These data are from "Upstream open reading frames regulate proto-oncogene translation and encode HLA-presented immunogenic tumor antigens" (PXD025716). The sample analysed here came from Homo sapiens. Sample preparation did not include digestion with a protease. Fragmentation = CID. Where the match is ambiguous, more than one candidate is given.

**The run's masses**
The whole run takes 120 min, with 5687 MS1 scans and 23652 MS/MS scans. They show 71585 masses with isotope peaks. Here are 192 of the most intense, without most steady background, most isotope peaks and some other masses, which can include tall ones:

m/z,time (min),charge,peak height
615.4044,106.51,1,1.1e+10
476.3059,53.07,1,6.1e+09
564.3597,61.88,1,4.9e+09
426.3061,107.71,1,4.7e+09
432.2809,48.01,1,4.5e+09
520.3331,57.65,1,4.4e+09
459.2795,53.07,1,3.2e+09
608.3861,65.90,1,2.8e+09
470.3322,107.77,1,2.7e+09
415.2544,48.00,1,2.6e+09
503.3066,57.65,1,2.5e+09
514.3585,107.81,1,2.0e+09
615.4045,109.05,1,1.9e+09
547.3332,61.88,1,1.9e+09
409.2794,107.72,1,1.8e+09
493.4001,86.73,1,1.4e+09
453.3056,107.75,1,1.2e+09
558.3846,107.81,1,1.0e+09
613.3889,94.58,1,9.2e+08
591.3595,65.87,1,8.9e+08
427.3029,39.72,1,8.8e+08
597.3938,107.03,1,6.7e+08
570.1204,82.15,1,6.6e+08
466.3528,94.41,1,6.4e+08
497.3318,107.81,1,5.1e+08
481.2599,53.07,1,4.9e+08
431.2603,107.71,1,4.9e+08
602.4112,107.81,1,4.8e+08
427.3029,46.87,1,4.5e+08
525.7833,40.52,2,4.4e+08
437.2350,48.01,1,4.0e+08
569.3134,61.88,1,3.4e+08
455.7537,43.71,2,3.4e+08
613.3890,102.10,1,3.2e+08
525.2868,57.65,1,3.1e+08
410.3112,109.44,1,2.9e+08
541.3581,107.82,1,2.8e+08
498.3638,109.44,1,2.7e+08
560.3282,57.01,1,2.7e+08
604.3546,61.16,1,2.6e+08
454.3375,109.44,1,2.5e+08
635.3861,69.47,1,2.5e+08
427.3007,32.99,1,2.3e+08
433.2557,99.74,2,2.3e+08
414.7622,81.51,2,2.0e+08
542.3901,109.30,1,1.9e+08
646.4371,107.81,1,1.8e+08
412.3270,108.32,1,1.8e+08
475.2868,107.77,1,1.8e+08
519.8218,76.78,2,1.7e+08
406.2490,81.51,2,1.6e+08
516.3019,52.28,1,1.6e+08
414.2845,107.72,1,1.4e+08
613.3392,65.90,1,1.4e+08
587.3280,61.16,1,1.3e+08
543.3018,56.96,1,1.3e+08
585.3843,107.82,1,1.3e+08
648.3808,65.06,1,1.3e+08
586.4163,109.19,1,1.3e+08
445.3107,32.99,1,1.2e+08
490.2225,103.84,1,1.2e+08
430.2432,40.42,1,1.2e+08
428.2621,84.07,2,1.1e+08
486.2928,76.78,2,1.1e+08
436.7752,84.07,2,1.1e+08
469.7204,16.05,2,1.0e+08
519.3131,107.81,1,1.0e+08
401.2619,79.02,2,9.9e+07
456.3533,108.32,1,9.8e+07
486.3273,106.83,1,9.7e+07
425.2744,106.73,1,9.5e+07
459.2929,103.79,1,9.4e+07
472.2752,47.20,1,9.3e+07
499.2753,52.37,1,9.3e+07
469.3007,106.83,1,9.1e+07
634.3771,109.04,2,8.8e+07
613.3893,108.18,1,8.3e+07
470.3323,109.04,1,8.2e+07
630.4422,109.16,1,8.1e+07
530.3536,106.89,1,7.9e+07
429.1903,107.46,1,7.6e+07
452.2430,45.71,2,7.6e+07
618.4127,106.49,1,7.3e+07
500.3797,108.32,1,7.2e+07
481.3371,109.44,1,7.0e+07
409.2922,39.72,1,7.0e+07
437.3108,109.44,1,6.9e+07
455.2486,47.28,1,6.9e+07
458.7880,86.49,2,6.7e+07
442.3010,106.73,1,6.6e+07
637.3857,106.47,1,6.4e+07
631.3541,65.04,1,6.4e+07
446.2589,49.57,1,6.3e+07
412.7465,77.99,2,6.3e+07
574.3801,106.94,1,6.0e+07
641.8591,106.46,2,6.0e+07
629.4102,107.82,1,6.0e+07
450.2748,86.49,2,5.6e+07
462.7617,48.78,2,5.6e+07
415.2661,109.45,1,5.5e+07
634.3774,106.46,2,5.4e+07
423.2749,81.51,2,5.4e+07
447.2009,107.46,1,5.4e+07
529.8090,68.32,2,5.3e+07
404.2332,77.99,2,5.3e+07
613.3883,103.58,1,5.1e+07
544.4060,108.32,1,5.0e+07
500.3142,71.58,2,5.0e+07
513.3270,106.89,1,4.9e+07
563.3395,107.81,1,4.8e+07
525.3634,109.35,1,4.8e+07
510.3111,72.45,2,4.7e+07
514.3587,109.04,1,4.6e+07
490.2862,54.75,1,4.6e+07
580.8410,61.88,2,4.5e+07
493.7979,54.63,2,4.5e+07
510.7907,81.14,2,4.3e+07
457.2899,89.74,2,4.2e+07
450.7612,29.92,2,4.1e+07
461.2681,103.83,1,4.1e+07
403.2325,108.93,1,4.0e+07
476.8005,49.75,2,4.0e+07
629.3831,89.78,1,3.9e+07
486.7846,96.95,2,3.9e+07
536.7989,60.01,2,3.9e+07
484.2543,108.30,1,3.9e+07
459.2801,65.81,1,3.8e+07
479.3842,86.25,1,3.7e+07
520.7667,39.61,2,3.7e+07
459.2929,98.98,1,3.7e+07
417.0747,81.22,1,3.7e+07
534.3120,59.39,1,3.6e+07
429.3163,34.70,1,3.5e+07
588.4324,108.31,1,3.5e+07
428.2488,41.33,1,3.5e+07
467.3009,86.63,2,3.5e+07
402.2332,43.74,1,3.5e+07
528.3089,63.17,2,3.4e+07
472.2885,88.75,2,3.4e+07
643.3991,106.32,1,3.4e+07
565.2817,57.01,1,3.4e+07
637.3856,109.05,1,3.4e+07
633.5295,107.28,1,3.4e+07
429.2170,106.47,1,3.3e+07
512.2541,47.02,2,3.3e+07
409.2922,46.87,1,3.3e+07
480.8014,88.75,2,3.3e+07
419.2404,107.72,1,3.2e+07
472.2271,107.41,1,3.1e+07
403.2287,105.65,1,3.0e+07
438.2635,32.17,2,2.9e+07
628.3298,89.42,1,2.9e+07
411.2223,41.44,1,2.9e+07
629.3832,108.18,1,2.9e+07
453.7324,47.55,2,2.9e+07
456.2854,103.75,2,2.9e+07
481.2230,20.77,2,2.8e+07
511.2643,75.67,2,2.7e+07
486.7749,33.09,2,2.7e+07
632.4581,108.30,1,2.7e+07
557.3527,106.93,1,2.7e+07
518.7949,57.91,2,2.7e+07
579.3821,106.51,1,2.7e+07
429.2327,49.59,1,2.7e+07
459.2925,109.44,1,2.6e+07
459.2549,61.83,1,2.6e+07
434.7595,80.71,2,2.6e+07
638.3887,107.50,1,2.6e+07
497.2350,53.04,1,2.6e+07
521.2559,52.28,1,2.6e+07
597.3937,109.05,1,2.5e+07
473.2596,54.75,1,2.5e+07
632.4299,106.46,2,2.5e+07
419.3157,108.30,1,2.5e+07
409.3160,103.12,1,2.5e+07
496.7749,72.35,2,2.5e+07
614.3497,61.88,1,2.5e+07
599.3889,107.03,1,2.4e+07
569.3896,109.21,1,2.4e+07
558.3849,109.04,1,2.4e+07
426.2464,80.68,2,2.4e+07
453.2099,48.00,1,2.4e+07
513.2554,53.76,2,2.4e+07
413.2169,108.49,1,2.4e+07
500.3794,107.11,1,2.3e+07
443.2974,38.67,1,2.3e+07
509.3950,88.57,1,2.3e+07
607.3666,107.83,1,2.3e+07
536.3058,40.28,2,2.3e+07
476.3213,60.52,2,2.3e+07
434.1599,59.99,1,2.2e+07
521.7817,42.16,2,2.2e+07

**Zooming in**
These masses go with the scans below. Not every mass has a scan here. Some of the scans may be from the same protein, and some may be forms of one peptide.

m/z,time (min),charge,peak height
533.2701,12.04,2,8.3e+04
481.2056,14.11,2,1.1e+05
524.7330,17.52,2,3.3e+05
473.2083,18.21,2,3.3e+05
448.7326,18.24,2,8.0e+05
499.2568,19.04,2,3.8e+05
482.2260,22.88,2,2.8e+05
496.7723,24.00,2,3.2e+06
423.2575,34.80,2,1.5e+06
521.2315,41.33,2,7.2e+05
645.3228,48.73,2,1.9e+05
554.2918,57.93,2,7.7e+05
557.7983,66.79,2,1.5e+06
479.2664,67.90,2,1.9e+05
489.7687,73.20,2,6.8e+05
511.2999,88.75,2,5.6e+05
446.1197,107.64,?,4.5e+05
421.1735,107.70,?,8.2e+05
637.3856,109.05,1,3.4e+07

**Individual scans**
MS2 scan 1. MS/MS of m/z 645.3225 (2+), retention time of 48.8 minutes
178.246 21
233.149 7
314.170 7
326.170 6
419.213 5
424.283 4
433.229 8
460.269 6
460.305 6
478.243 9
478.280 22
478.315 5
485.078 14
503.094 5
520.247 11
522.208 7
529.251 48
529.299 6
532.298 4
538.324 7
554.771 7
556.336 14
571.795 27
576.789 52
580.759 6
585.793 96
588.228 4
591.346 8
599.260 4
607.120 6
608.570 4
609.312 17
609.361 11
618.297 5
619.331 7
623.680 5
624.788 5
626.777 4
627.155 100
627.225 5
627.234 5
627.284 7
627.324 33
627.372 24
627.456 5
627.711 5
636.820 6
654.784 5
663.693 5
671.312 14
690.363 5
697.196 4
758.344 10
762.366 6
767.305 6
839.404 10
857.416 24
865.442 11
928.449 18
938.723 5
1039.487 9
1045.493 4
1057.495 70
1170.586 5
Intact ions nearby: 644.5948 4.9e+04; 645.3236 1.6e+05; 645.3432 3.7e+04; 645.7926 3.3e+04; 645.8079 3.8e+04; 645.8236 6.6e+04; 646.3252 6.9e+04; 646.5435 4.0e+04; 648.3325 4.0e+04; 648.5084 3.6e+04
What each peak is: 233.149 -> y2 +IT; 433.229 -> y4 +AE; 532.298 -> y5 +V; 619.331 -> y6 +S; 671.312 -> b5; 758.344 -> b6 +S; 857.416 -> b7 +V; 928.449 -> b8 +A; 1057.495 -> b9 +E; 529.251 -> b9++; 1170.586 -> b10 +I; 585.793 -> b10++; 839.404 -> b7-H2O; 1039.487 -> b9-H2O; 520.247 -> b9-H2O++; 576.789 -> b10-H2O++; 314.170 -> int. AEI
Ranking: {"YHEQLSVAEIT": 0.99}
From: Tubulin alpha-1B chain (TUBA1B, P68363) (or a close relative)

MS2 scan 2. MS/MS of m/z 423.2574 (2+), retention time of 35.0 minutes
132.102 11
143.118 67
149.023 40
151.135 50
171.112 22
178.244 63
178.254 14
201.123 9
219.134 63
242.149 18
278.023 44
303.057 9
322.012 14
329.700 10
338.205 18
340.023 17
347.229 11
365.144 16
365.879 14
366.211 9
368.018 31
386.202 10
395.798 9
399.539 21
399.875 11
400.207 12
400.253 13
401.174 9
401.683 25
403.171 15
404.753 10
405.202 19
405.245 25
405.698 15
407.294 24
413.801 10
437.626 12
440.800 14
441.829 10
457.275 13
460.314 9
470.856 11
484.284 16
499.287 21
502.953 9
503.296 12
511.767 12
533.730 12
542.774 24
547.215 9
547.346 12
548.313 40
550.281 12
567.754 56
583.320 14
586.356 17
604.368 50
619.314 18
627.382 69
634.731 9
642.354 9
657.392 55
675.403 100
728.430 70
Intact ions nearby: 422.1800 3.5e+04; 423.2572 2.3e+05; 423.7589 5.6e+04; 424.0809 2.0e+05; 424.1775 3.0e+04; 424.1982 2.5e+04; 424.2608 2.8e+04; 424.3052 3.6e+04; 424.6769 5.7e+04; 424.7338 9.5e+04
What each peak is: 219.134 -> y2 +TV; 347.229 -> y3 +K; 460.314 -> y4 +L; 547.346 -> y5 +S; 604.368 -> y6 +G; 675.403 -> y7 +A; 338.205 -> y7++; 171.112 -> b2 +GI; 242.149 -> b3 +A; 386.202 -> b5 +GS; 499.287 -> b6 +L; 627.382 -> b7 +K; 728.430 -> b8 +T; 201.123 -> y2-H2O; 586.356 -> y6-H2O; 657.392 -> y7-H2O; 143.118 -> a2
Ranking: {"GIAGSLKTV": 0.99}
From: Protein Jumonji (JARID2, Q92833)

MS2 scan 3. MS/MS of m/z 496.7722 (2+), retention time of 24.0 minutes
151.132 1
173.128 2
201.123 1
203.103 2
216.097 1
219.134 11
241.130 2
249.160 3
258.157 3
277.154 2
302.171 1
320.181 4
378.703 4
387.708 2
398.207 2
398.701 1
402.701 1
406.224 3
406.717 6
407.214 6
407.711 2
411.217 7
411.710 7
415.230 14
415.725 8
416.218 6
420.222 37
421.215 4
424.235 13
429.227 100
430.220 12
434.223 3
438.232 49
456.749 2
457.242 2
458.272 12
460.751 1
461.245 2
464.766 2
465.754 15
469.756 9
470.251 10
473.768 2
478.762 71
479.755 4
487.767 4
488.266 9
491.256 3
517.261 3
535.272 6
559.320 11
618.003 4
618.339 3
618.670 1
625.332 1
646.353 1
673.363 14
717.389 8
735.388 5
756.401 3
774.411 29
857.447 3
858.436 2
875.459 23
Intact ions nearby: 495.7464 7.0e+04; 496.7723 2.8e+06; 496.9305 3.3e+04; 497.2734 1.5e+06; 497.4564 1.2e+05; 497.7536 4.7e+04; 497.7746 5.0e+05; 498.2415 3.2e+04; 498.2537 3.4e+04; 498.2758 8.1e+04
What each peak is: 219.134 -> y2 +TV; 320.181 -> y3 +T; 434.223 -> y4 +N; 535.272 -> y5 +T; 735.388 -> y7 +SI; 258.157 -> b2 +TR; 458.272 -> b4 +SI; 559.320 -> b5 +T; 673.363 -> b6 +N; 774.411 -> b7 +T; 387.708 -> b7++; 875.459 -> b8 +T; 438.232 -> b8++; 201.123 -> y2-H2O; 302.171 -> y3-H2O; 416.218 -> y4-H2O; 517.261 -> y5-H2O; 241.130 -> b2-NH3; 756.401 -> b7-H2O; 378.703 -> b7-H2O++; 857.447 -> b8-H2O; 858.436 -> b8-NH3; 429.227 -> b8-H2O++; 487.767 -> p-H2O++; 203.103 -> int. TT; 216.097 -> int. TN
Ranking: {"TRSITNTTV": 0.99}
From: Splicing factor 1 (SF1, Q15637)

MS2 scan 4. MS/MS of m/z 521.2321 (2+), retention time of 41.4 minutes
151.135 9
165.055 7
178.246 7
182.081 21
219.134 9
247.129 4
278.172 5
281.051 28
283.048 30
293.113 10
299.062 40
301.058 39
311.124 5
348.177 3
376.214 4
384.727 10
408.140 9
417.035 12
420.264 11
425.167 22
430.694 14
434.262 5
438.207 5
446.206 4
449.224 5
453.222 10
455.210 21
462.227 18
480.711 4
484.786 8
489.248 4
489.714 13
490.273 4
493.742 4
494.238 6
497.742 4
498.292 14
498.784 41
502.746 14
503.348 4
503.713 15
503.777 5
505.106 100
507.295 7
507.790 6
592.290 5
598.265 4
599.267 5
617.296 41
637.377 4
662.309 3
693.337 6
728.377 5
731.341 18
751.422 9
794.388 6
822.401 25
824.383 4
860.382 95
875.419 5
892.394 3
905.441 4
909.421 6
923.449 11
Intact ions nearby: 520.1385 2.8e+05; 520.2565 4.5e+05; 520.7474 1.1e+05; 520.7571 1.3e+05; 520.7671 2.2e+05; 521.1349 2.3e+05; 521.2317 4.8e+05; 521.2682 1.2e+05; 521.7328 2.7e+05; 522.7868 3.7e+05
What each peak is: 182.081 -> y1 +Y; 311.124 -> y2 +E; 425.167 -> y3 +N; 617.296 -> b6; 731.341 -> b7 +N; 860.382 -> b8 +E; 293.113 -> y2-H2O; 408.140 -> y3-NH3
Ranking: {"M[+15.9949]PTTGINEY": 0.90}
From: Guanine nucleotide-binding protein subunit alpha-15 (GNA15, P30679)

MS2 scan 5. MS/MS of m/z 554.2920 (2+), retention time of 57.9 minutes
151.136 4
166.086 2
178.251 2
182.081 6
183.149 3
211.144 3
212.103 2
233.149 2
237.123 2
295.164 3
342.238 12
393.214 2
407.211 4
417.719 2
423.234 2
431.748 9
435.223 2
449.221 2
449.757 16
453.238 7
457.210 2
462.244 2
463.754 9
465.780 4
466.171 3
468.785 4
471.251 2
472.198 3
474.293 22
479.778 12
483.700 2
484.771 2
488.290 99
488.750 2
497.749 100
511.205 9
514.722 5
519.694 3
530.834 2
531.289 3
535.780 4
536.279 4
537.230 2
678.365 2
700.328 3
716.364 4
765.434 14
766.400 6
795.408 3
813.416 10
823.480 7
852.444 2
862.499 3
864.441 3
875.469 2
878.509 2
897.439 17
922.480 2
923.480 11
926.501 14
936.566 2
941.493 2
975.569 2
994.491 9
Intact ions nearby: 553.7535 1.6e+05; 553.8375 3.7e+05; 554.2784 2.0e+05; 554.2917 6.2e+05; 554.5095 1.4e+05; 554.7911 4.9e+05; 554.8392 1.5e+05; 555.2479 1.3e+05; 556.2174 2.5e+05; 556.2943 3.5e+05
What each peak is: 182.081 -> y1 +Y; 295.164 -> y2 +L; 766.400 -> y6; 897.439 -> y7 +M; 449.221 -> y7++; 994.491 -> y8 +P; 497.749 -> y8++; 211.144 -> b2 +IP; 457.210 -> b4 +MD; 700.328 -> b6 +DK; 813.416 -> b7 +L; 407.211 -> b7++; 926.501 -> b8 +L; 463.754 -> b8++; 795.408 -> b7-H2O; 183.149 -> a2
Ranking: {"IPMDDKLLY": 0.99}
From: Trinucleotide repeat-containing gene 18 protein (TNRC18, O15417)
Another precursor seems to contribute: GLLNRPNPLL (2+), giving 342.238 -> y3; 765.434 -> b7; 823.480 -> y7; 936.566 -> y8; 975.569 -> b9

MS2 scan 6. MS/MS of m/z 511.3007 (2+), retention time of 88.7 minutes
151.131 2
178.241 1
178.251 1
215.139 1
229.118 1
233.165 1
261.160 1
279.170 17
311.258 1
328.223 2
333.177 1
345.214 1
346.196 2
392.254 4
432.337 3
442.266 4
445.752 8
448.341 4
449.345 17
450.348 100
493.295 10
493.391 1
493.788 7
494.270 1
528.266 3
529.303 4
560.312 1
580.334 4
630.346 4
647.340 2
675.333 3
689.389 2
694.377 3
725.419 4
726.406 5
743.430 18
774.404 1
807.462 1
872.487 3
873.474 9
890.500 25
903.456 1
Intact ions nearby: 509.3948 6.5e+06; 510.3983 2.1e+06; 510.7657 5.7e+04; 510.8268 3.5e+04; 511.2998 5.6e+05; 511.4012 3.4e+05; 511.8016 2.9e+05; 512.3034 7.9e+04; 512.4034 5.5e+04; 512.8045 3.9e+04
What each peak is: 279.170 -> y2 +FL; 392.254 -> y3 +L; 580.334 -> y5 +ST; 694.377 -> y6 +N; 807.462 -> y7 +L; 215.139 -> b2 +TL; 328.223 -> b3 +L; 442.266 -> b4 +N; 529.303 -> b5 +S; 630.346 -> b6 +T; 743.430 -> b7 +L; 890.500 -> b8 +F; 261.160 -> y2-H2O; 725.419 -> b7-H2O; 726.406 -> b7-NH3; 872.487 -> b8-H2O; 873.474 -> b8-NH3
Ranking: {"TLLNSTLFL": 0.99}
From: Protrudin (ZFYVE27, Q5T4F4)

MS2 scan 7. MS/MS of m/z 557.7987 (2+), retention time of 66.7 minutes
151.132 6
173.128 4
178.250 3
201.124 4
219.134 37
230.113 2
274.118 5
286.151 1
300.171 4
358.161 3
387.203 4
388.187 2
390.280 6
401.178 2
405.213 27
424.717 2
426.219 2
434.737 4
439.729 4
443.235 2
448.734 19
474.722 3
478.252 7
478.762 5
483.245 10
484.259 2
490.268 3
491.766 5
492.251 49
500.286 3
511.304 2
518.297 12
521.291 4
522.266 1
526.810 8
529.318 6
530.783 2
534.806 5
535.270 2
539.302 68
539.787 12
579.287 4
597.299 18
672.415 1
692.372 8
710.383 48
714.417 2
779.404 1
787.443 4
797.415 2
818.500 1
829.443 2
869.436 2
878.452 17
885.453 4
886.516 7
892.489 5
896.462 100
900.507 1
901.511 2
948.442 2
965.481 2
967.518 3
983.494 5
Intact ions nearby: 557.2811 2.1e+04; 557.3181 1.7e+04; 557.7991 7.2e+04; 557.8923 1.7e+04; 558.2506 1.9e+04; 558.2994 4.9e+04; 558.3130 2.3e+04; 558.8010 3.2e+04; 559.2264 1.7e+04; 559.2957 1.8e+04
What each peak is: 219.134 -> y2 +SL; 405.213 -> y3 +W; 518.297 -> y4 +L; 714.417 -> y6 +PV; 829.443 -> y7 +D; 286.151 -> b2 +ER; 401.178 -> b3 +D; 597.299 -> b5 +PV; 710.383 -> b6 +L; 896.462 -> b7 +W; 448.734 -> b7++; 983.494 -> b8 +S; 492.251 -> b8++; 201.124 -> y2-H2O; 387.203 -> y3-H2O; 500.286 -> y4-H2O; 579.287 -> b5-H2O; 692.372 -> b6-H2O; 878.452 -> b7-H2O; 439.729 -> b7-H2O++; 965.481 -> b8-H2O; 483.245 -> b8-H2O++; 274.118 -> int. WS; 300.171 -> int. LW
Ranking: {"ERDPVLWSL": 0.99}
From: E3 ubiquitin-protein ligase RNF213 (RNF213, Q63HN8)

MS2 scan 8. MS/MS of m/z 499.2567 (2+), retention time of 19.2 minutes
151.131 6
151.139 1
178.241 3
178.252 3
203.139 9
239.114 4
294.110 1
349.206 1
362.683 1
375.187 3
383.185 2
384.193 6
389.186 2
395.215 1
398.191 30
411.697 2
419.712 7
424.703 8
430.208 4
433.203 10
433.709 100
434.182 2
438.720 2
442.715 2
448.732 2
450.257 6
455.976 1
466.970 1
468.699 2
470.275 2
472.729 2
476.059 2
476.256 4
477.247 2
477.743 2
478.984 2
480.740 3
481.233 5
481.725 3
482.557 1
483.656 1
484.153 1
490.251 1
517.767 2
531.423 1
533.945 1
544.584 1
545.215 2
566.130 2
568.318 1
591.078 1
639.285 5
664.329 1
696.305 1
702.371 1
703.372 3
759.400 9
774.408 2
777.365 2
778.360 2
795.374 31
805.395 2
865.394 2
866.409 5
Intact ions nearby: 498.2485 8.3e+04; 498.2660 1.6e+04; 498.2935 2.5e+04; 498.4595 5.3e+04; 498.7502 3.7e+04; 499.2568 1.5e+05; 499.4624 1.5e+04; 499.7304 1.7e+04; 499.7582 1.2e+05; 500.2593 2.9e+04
What each peak is: 203.139 -> y2 +AL; 759.400 -> y7; 448.732 -> y8++ +H; 239.114 -> b2 +TH; 395.215 -> b3 +R; 639.285 -> b5 +ED; 696.305 -> b6 +G; 795.374 -> b7 +V; 398.191 -> b7++; 866.409 -> b8 +A; 433.709 -> b8++; 777.365 -> b7-H2O; 389.186 -> b7-H2O++; 424.703 -> b8-H2O++; 490.251 -> p-H2O++
Ranking: {"THREDGVAL": 0.99}
From: Transcription factor 4 (TCF4, P15884)

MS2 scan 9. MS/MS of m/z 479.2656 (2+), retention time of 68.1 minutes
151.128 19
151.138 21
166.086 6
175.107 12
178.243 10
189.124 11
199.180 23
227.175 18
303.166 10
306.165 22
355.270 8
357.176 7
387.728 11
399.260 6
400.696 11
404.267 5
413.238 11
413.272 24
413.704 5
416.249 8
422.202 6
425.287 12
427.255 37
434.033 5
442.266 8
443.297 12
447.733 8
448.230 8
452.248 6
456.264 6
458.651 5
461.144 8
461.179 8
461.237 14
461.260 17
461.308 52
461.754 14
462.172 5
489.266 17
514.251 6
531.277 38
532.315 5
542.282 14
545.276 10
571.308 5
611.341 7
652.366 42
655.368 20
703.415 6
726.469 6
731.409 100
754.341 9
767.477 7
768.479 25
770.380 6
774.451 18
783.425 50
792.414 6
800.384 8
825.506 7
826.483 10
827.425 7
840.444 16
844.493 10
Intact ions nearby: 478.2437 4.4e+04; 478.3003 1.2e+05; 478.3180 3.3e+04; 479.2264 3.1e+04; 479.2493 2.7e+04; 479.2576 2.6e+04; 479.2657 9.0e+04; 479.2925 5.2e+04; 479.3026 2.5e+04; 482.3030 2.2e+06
What each peak is: 175.107 -> y2 +GV; 303.166 -> y3 +Q; 416.249 -> y4 +L; 531.277 -> y5 +D; 427.255 -> b4; 542.282 -> b5 +D; 655.368 -> b6 +L; 783.425 -> b7 +Q; 840.444 -> b8 +G; 514.251 -> y5-NH3; 399.260 -> a4; 357.176 -> int. DLQ
Ranking: {"VLDVDLQGV": 0.99}
From: Guanylate kinase (GUK1, Q16774)

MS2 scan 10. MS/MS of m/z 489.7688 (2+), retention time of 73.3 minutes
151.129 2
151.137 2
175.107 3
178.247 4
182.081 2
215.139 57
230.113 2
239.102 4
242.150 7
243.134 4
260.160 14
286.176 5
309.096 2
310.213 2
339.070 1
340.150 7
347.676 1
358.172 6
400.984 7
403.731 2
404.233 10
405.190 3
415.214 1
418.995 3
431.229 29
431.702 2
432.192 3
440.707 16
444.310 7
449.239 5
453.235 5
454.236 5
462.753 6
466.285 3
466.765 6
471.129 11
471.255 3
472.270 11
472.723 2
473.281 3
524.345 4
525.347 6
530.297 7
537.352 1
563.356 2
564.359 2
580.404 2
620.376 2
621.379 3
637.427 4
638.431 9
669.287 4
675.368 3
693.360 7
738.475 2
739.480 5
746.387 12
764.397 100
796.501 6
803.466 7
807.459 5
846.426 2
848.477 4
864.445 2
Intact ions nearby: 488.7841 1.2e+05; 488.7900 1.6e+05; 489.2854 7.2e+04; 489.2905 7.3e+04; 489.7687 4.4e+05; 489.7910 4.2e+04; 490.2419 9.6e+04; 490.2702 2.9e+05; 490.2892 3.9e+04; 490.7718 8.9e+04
What each peak is: 215.139 -> y2 +PV; 286.176 -> y3 +A; 449.239 -> y4 +Y; 530.297 -> b5; 693.360 -> b6 +Y; 764.397 -> b7 +A; 431.229 -> y4-H2O; 746.387 -> b7-H2O
Ranking: {"FPLATYAPV": 0.90}
From: Tubulin alpha-1B chain (TUBA1B, P68363) (or a close relative)

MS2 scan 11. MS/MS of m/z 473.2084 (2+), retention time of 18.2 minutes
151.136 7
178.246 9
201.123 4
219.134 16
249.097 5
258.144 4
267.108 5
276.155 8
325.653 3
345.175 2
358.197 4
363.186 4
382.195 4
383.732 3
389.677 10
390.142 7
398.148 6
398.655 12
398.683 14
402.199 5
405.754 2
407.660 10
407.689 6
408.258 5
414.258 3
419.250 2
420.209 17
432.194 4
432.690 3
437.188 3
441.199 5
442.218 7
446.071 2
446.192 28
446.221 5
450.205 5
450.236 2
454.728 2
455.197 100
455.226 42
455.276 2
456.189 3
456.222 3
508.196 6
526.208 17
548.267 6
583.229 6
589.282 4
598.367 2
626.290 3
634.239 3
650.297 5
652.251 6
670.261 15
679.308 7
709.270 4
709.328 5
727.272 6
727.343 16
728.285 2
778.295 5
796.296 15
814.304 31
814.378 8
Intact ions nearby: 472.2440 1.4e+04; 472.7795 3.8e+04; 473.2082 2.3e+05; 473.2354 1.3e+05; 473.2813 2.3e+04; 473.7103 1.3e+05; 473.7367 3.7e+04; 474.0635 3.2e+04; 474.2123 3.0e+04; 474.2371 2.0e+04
What each peak is: 219.134 -> y2 +SL; 276.155 -> y3 +G; 363.186 -> y4 +S; 420.209 -> y5 +G; 548.267 -> y6 +Q; 679.308 -> y7 +M; 267.108 -> b2 +EH; 398.148 -> b3 +M; 526.208 -> b4 +Q; 583.229 -> b5 +G; 670.261 -> b6 +S; 407.660 -> b8++ +GS; 201.123 -> y2-H2O; 258.144 -> y3-H2O; 345.175 -> y4-H2O; 402.199 -> y5-H2O; 249.097 -> b2-H2O; 508.196 -> b4-H2O; 652.251 -> b6-H2O; 709.270 -> b7-H2O; 796.296 -> b8-H2O; 398.655 -> b8-H2O++
Ranking: {"EHMQGSGSL": 0.99}
From: E3 ubiquitin-protein ligase RNF213 (RNF213, Q63HN8)

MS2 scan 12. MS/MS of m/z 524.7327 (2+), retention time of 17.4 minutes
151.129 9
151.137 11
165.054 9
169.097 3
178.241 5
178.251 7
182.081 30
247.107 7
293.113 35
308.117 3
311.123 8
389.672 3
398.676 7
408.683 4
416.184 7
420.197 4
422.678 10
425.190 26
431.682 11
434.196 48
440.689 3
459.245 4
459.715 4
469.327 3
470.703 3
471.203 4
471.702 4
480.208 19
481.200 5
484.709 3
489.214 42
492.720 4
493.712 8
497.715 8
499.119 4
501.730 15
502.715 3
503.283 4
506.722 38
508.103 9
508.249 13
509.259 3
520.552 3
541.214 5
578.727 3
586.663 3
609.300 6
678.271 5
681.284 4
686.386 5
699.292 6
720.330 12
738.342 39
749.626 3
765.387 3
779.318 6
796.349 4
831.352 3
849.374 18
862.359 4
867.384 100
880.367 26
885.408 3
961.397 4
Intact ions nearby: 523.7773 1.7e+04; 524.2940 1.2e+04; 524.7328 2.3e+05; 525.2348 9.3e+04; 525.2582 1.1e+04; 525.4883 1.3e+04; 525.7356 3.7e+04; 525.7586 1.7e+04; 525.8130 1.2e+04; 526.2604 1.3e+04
What each peak is: 182.081 -> y1 +Y; 311.123 -> y2 +E; 541.214 -> y4 +TE; 678.271 -> y5 +H; 779.318 -> y6 +T; 880.367 -> y7 +T; 440.689 -> y7++; 489.214 -> y8++ +P; 169.097 -> b2 +AP; 508.249 -> b5 +TTH; 609.300 -> b6 +T; 738.342 -> b7 +E; 867.384 -> b8 +E; 434.196 -> b8++; 293.113 -> y2-H2O; 862.359 -> y7-H2O; 431.682 -> y7-H2O++; 480.208 -> y8-H2O++; 720.330 -> b7-H2O; 849.374 -> b8-H2O; 425.190 -> b8-H2O++
Ranking: {"APTTHTEEY": 0.99}
From: Protein arginine N-methyltransferase 5 (PRMT5, O14744)

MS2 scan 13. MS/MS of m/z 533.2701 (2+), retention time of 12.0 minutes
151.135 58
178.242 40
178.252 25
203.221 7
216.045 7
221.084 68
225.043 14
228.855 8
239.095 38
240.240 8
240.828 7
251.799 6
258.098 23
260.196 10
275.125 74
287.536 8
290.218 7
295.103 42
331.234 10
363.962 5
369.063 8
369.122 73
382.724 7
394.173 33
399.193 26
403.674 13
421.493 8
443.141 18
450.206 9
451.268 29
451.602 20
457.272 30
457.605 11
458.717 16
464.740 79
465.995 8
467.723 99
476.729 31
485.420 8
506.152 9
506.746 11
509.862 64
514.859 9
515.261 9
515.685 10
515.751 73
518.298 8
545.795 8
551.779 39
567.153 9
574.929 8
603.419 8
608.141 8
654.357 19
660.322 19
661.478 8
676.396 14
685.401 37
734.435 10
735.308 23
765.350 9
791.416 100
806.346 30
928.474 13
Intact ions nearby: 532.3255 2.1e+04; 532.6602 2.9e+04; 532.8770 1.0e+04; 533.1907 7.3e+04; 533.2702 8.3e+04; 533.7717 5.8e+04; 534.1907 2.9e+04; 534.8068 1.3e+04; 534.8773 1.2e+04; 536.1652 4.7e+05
What each peak is: 260.196 -> y2 +KL; 331.234 -> y3 +A; 654.357 -> y6 +EGH; 791.416 -> y7 +H; 928.474 -> y8 +H; 464.740 -> y8++; 275.125 -> b2 +HH; 735.308 -> b6; 806.346 -> b7 +A; 403.674 -> b7++; 467.723 -> b8++ +K; 451.268 -> y4-NH3; 394.173 -> b3-H2O; 458.717 -> b8-H2O++
Ranking: {"HHHEGHAKL": 0.99}
From: Ubiquitin carboxyl-terminal hydrolase 20 (USP20, Q9Y2K6)

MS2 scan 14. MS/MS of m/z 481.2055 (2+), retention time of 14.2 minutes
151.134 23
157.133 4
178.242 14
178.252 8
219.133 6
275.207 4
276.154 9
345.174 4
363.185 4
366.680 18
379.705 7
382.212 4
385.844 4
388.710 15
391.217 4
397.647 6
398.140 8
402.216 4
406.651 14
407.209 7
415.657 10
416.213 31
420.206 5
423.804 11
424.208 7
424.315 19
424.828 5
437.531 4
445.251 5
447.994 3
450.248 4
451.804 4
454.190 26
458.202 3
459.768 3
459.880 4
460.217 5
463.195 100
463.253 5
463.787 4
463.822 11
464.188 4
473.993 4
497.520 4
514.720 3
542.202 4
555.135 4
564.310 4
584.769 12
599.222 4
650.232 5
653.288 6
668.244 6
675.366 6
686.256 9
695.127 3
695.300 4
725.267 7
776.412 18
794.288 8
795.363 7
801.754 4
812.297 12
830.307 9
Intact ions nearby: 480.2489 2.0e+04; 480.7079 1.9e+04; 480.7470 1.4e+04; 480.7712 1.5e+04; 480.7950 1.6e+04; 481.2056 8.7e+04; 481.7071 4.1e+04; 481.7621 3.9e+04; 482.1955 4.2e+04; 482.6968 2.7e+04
Compared with scan 11, this peptide measures about 15.99 Da heavier. The peaks in common include scan 11's y2, y3, y4 and y5. Moved by the same mass, divided by the ion's charge: scan 11's b4 to 542.202, b5 to 599.222, b6 to 686.256, b8++ to 415.657, y7 to 695.300.
What each peak is: 219.133 -> y2 +SL; 276.154 -> y3 +G; 363.185 -> y4 +S; 420.206 -> y5 +G; 695.300 -> y7 +M[+15.9949]Q; 542.202 -> b4; 599.222 -> b5 +G; 686.256 -> b6 +S; 830.307 -> b8 +GS; 415.657 -> b8++; 345.174 -> y4-H2O; 668.244 -> b6-H2O; 725.267 -> b7-H2O; 812.297 -> b8-H2O; 406.651 -> b8-H2O++
Ranking: {"EHM[+15.9949]QGSGSL": 0.99}
From: E3 ubiquitin-protein ligase RNF213 (RNF213, Q63HN8)

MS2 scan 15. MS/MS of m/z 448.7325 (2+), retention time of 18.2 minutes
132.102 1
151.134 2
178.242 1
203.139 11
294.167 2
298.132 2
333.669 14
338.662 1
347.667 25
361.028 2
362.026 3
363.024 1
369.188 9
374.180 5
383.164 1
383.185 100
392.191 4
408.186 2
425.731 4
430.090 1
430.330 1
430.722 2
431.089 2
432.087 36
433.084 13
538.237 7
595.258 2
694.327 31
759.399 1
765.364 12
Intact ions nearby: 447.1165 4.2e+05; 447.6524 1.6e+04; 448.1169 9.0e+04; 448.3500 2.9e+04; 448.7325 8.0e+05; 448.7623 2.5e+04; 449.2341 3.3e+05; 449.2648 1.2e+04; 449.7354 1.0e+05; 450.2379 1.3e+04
Relative to scan 8, the neutral mass is about 101.05 Da lighter. The peaks in common include that scan's y2 and y7. Shifted by that mass, divided by the ion's charge: that scan's b3 to 294.167 (b2 here), b5 to 538.237 (b4 here), b6 to 595.258 (b5 here), b7 to 694.327 (b6 here), b7++ to 347.667 (b6++ here).
What each peak is: 132.102 -> y1 +L; 203.139 -> y2 +A; 759.399 -> y7; 294.167 -> b2 +HR; 538.237 -> b4 +ED; 595.258 -> b5 +G; 298.132 -> b5++; 694.327 -> b6 +V; 347.667 -> b6++; 765.364 -> b7 +A; 383.185 -> b7++; 338.662 -> b6-H2O++; 374.180 -> b7-H2O++
Ranking: {"HREDGVAL": 0.99}
From: Transcription factor 4 (TCF4, P15884)

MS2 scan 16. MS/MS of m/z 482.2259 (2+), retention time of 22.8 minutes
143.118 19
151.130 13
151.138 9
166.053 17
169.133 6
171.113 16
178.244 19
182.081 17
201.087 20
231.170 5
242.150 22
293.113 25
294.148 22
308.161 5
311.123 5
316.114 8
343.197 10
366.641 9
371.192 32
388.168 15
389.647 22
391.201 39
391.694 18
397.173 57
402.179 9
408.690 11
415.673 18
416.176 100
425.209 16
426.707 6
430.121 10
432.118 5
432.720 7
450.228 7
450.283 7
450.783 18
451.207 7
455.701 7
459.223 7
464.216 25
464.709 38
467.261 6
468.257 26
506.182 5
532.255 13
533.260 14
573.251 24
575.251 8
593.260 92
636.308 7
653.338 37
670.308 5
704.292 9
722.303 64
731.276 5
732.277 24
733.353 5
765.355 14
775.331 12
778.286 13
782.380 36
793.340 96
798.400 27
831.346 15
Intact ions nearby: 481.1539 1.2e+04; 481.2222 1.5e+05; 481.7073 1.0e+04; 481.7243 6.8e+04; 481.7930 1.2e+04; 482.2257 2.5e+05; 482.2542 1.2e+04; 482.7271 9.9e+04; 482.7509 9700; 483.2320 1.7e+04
What each peak is: 166.053 -> y1 +M[+15.9949]; 294.148 -> y2 +K; 391.201 -> y3 +P; 593.260 -> y5 +DS; 722.303 -> y6 +E; 793.340 -> y7 +A; 397.173 -> y7++; 171.113 -> b2 +GL; 242.150 -> b3 +A; 371.192 -> b4 +E; 573.251 -> b6 +DS; 670.308 -> b7 +P; 798.400 -> b8 +K; 575.251 -> y5-H2O; 704.292 -> y6-H2O; 775.331 -> y7-H2O; 388.168 -> y7-H2O++; 143.118 -> a2; 343.197 -> a4; 450.228 -> p-CH4SO++; 201.087 -> int. AE; 316.114 -> int. AED
Ranking: {"GLAEDSPKM[+15.9949]": 0.99}
From: E3 ubiquitin-protein ligase RNF213 (RNF213, Q63HN8)

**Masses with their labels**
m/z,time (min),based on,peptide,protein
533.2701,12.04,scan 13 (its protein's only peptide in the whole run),HHHEGHAKL,USP20 (rests on one peptide)
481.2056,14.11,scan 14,EHM[+15.9949]QGSGSL,RNF213
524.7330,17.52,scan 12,APTTHTEEY,PRMT5
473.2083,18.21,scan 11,EHMQGSGSL,RNF213
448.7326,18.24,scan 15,HREDGVAL,TCF4
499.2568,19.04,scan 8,THREDGVAL,TCF4
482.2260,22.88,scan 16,GLAEDSPKM[+15.9949],RNF213
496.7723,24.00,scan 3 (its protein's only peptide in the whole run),TRSITNTTV,SF1 (rests on one peptide)
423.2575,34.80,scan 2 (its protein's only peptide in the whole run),GIAGSLKTV,JARID2 (rests on one peptide)
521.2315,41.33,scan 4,M[+15.9949]PTTGINEY,GNA15
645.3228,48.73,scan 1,YHEQLSVAEIT,TUBA1B (or a close relative)
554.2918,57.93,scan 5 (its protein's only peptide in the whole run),IPMDDKLLY,TNRC18 (rests on one peptide)
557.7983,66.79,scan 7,ERDPVLWSL,RNF213
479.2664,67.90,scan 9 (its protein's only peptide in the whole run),VLDVDLQGV,GUK1 (rests on one peptide)
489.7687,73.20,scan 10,FPLATYAPV,TUBA1B (or a close relative)
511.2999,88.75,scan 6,TLLNSTLFL,ZFYVE27
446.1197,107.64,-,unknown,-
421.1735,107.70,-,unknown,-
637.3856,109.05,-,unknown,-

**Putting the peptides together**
- Scans 1 and 10: 2 peptides of Tubulin alpha-1B chain (TUBA1B, P68363). These scans cover residues 267-275 and 282-292 of its 451 residues. Each could also come from a close relative.
- Scans 7, 11, 14 and 16: 3 peptides of E3 ubiquitin-protein ligase RNF213 (RNF213, Q63HN8). These scans cover residues 2677-2685, 2847-2855 and 3900-3908 of its 5207 residues.
- Scans 8 and 15: 2 peptides of Transcription factor 4 (TCF4, P15884). These scans cover residues 453-461 of its 667 residues.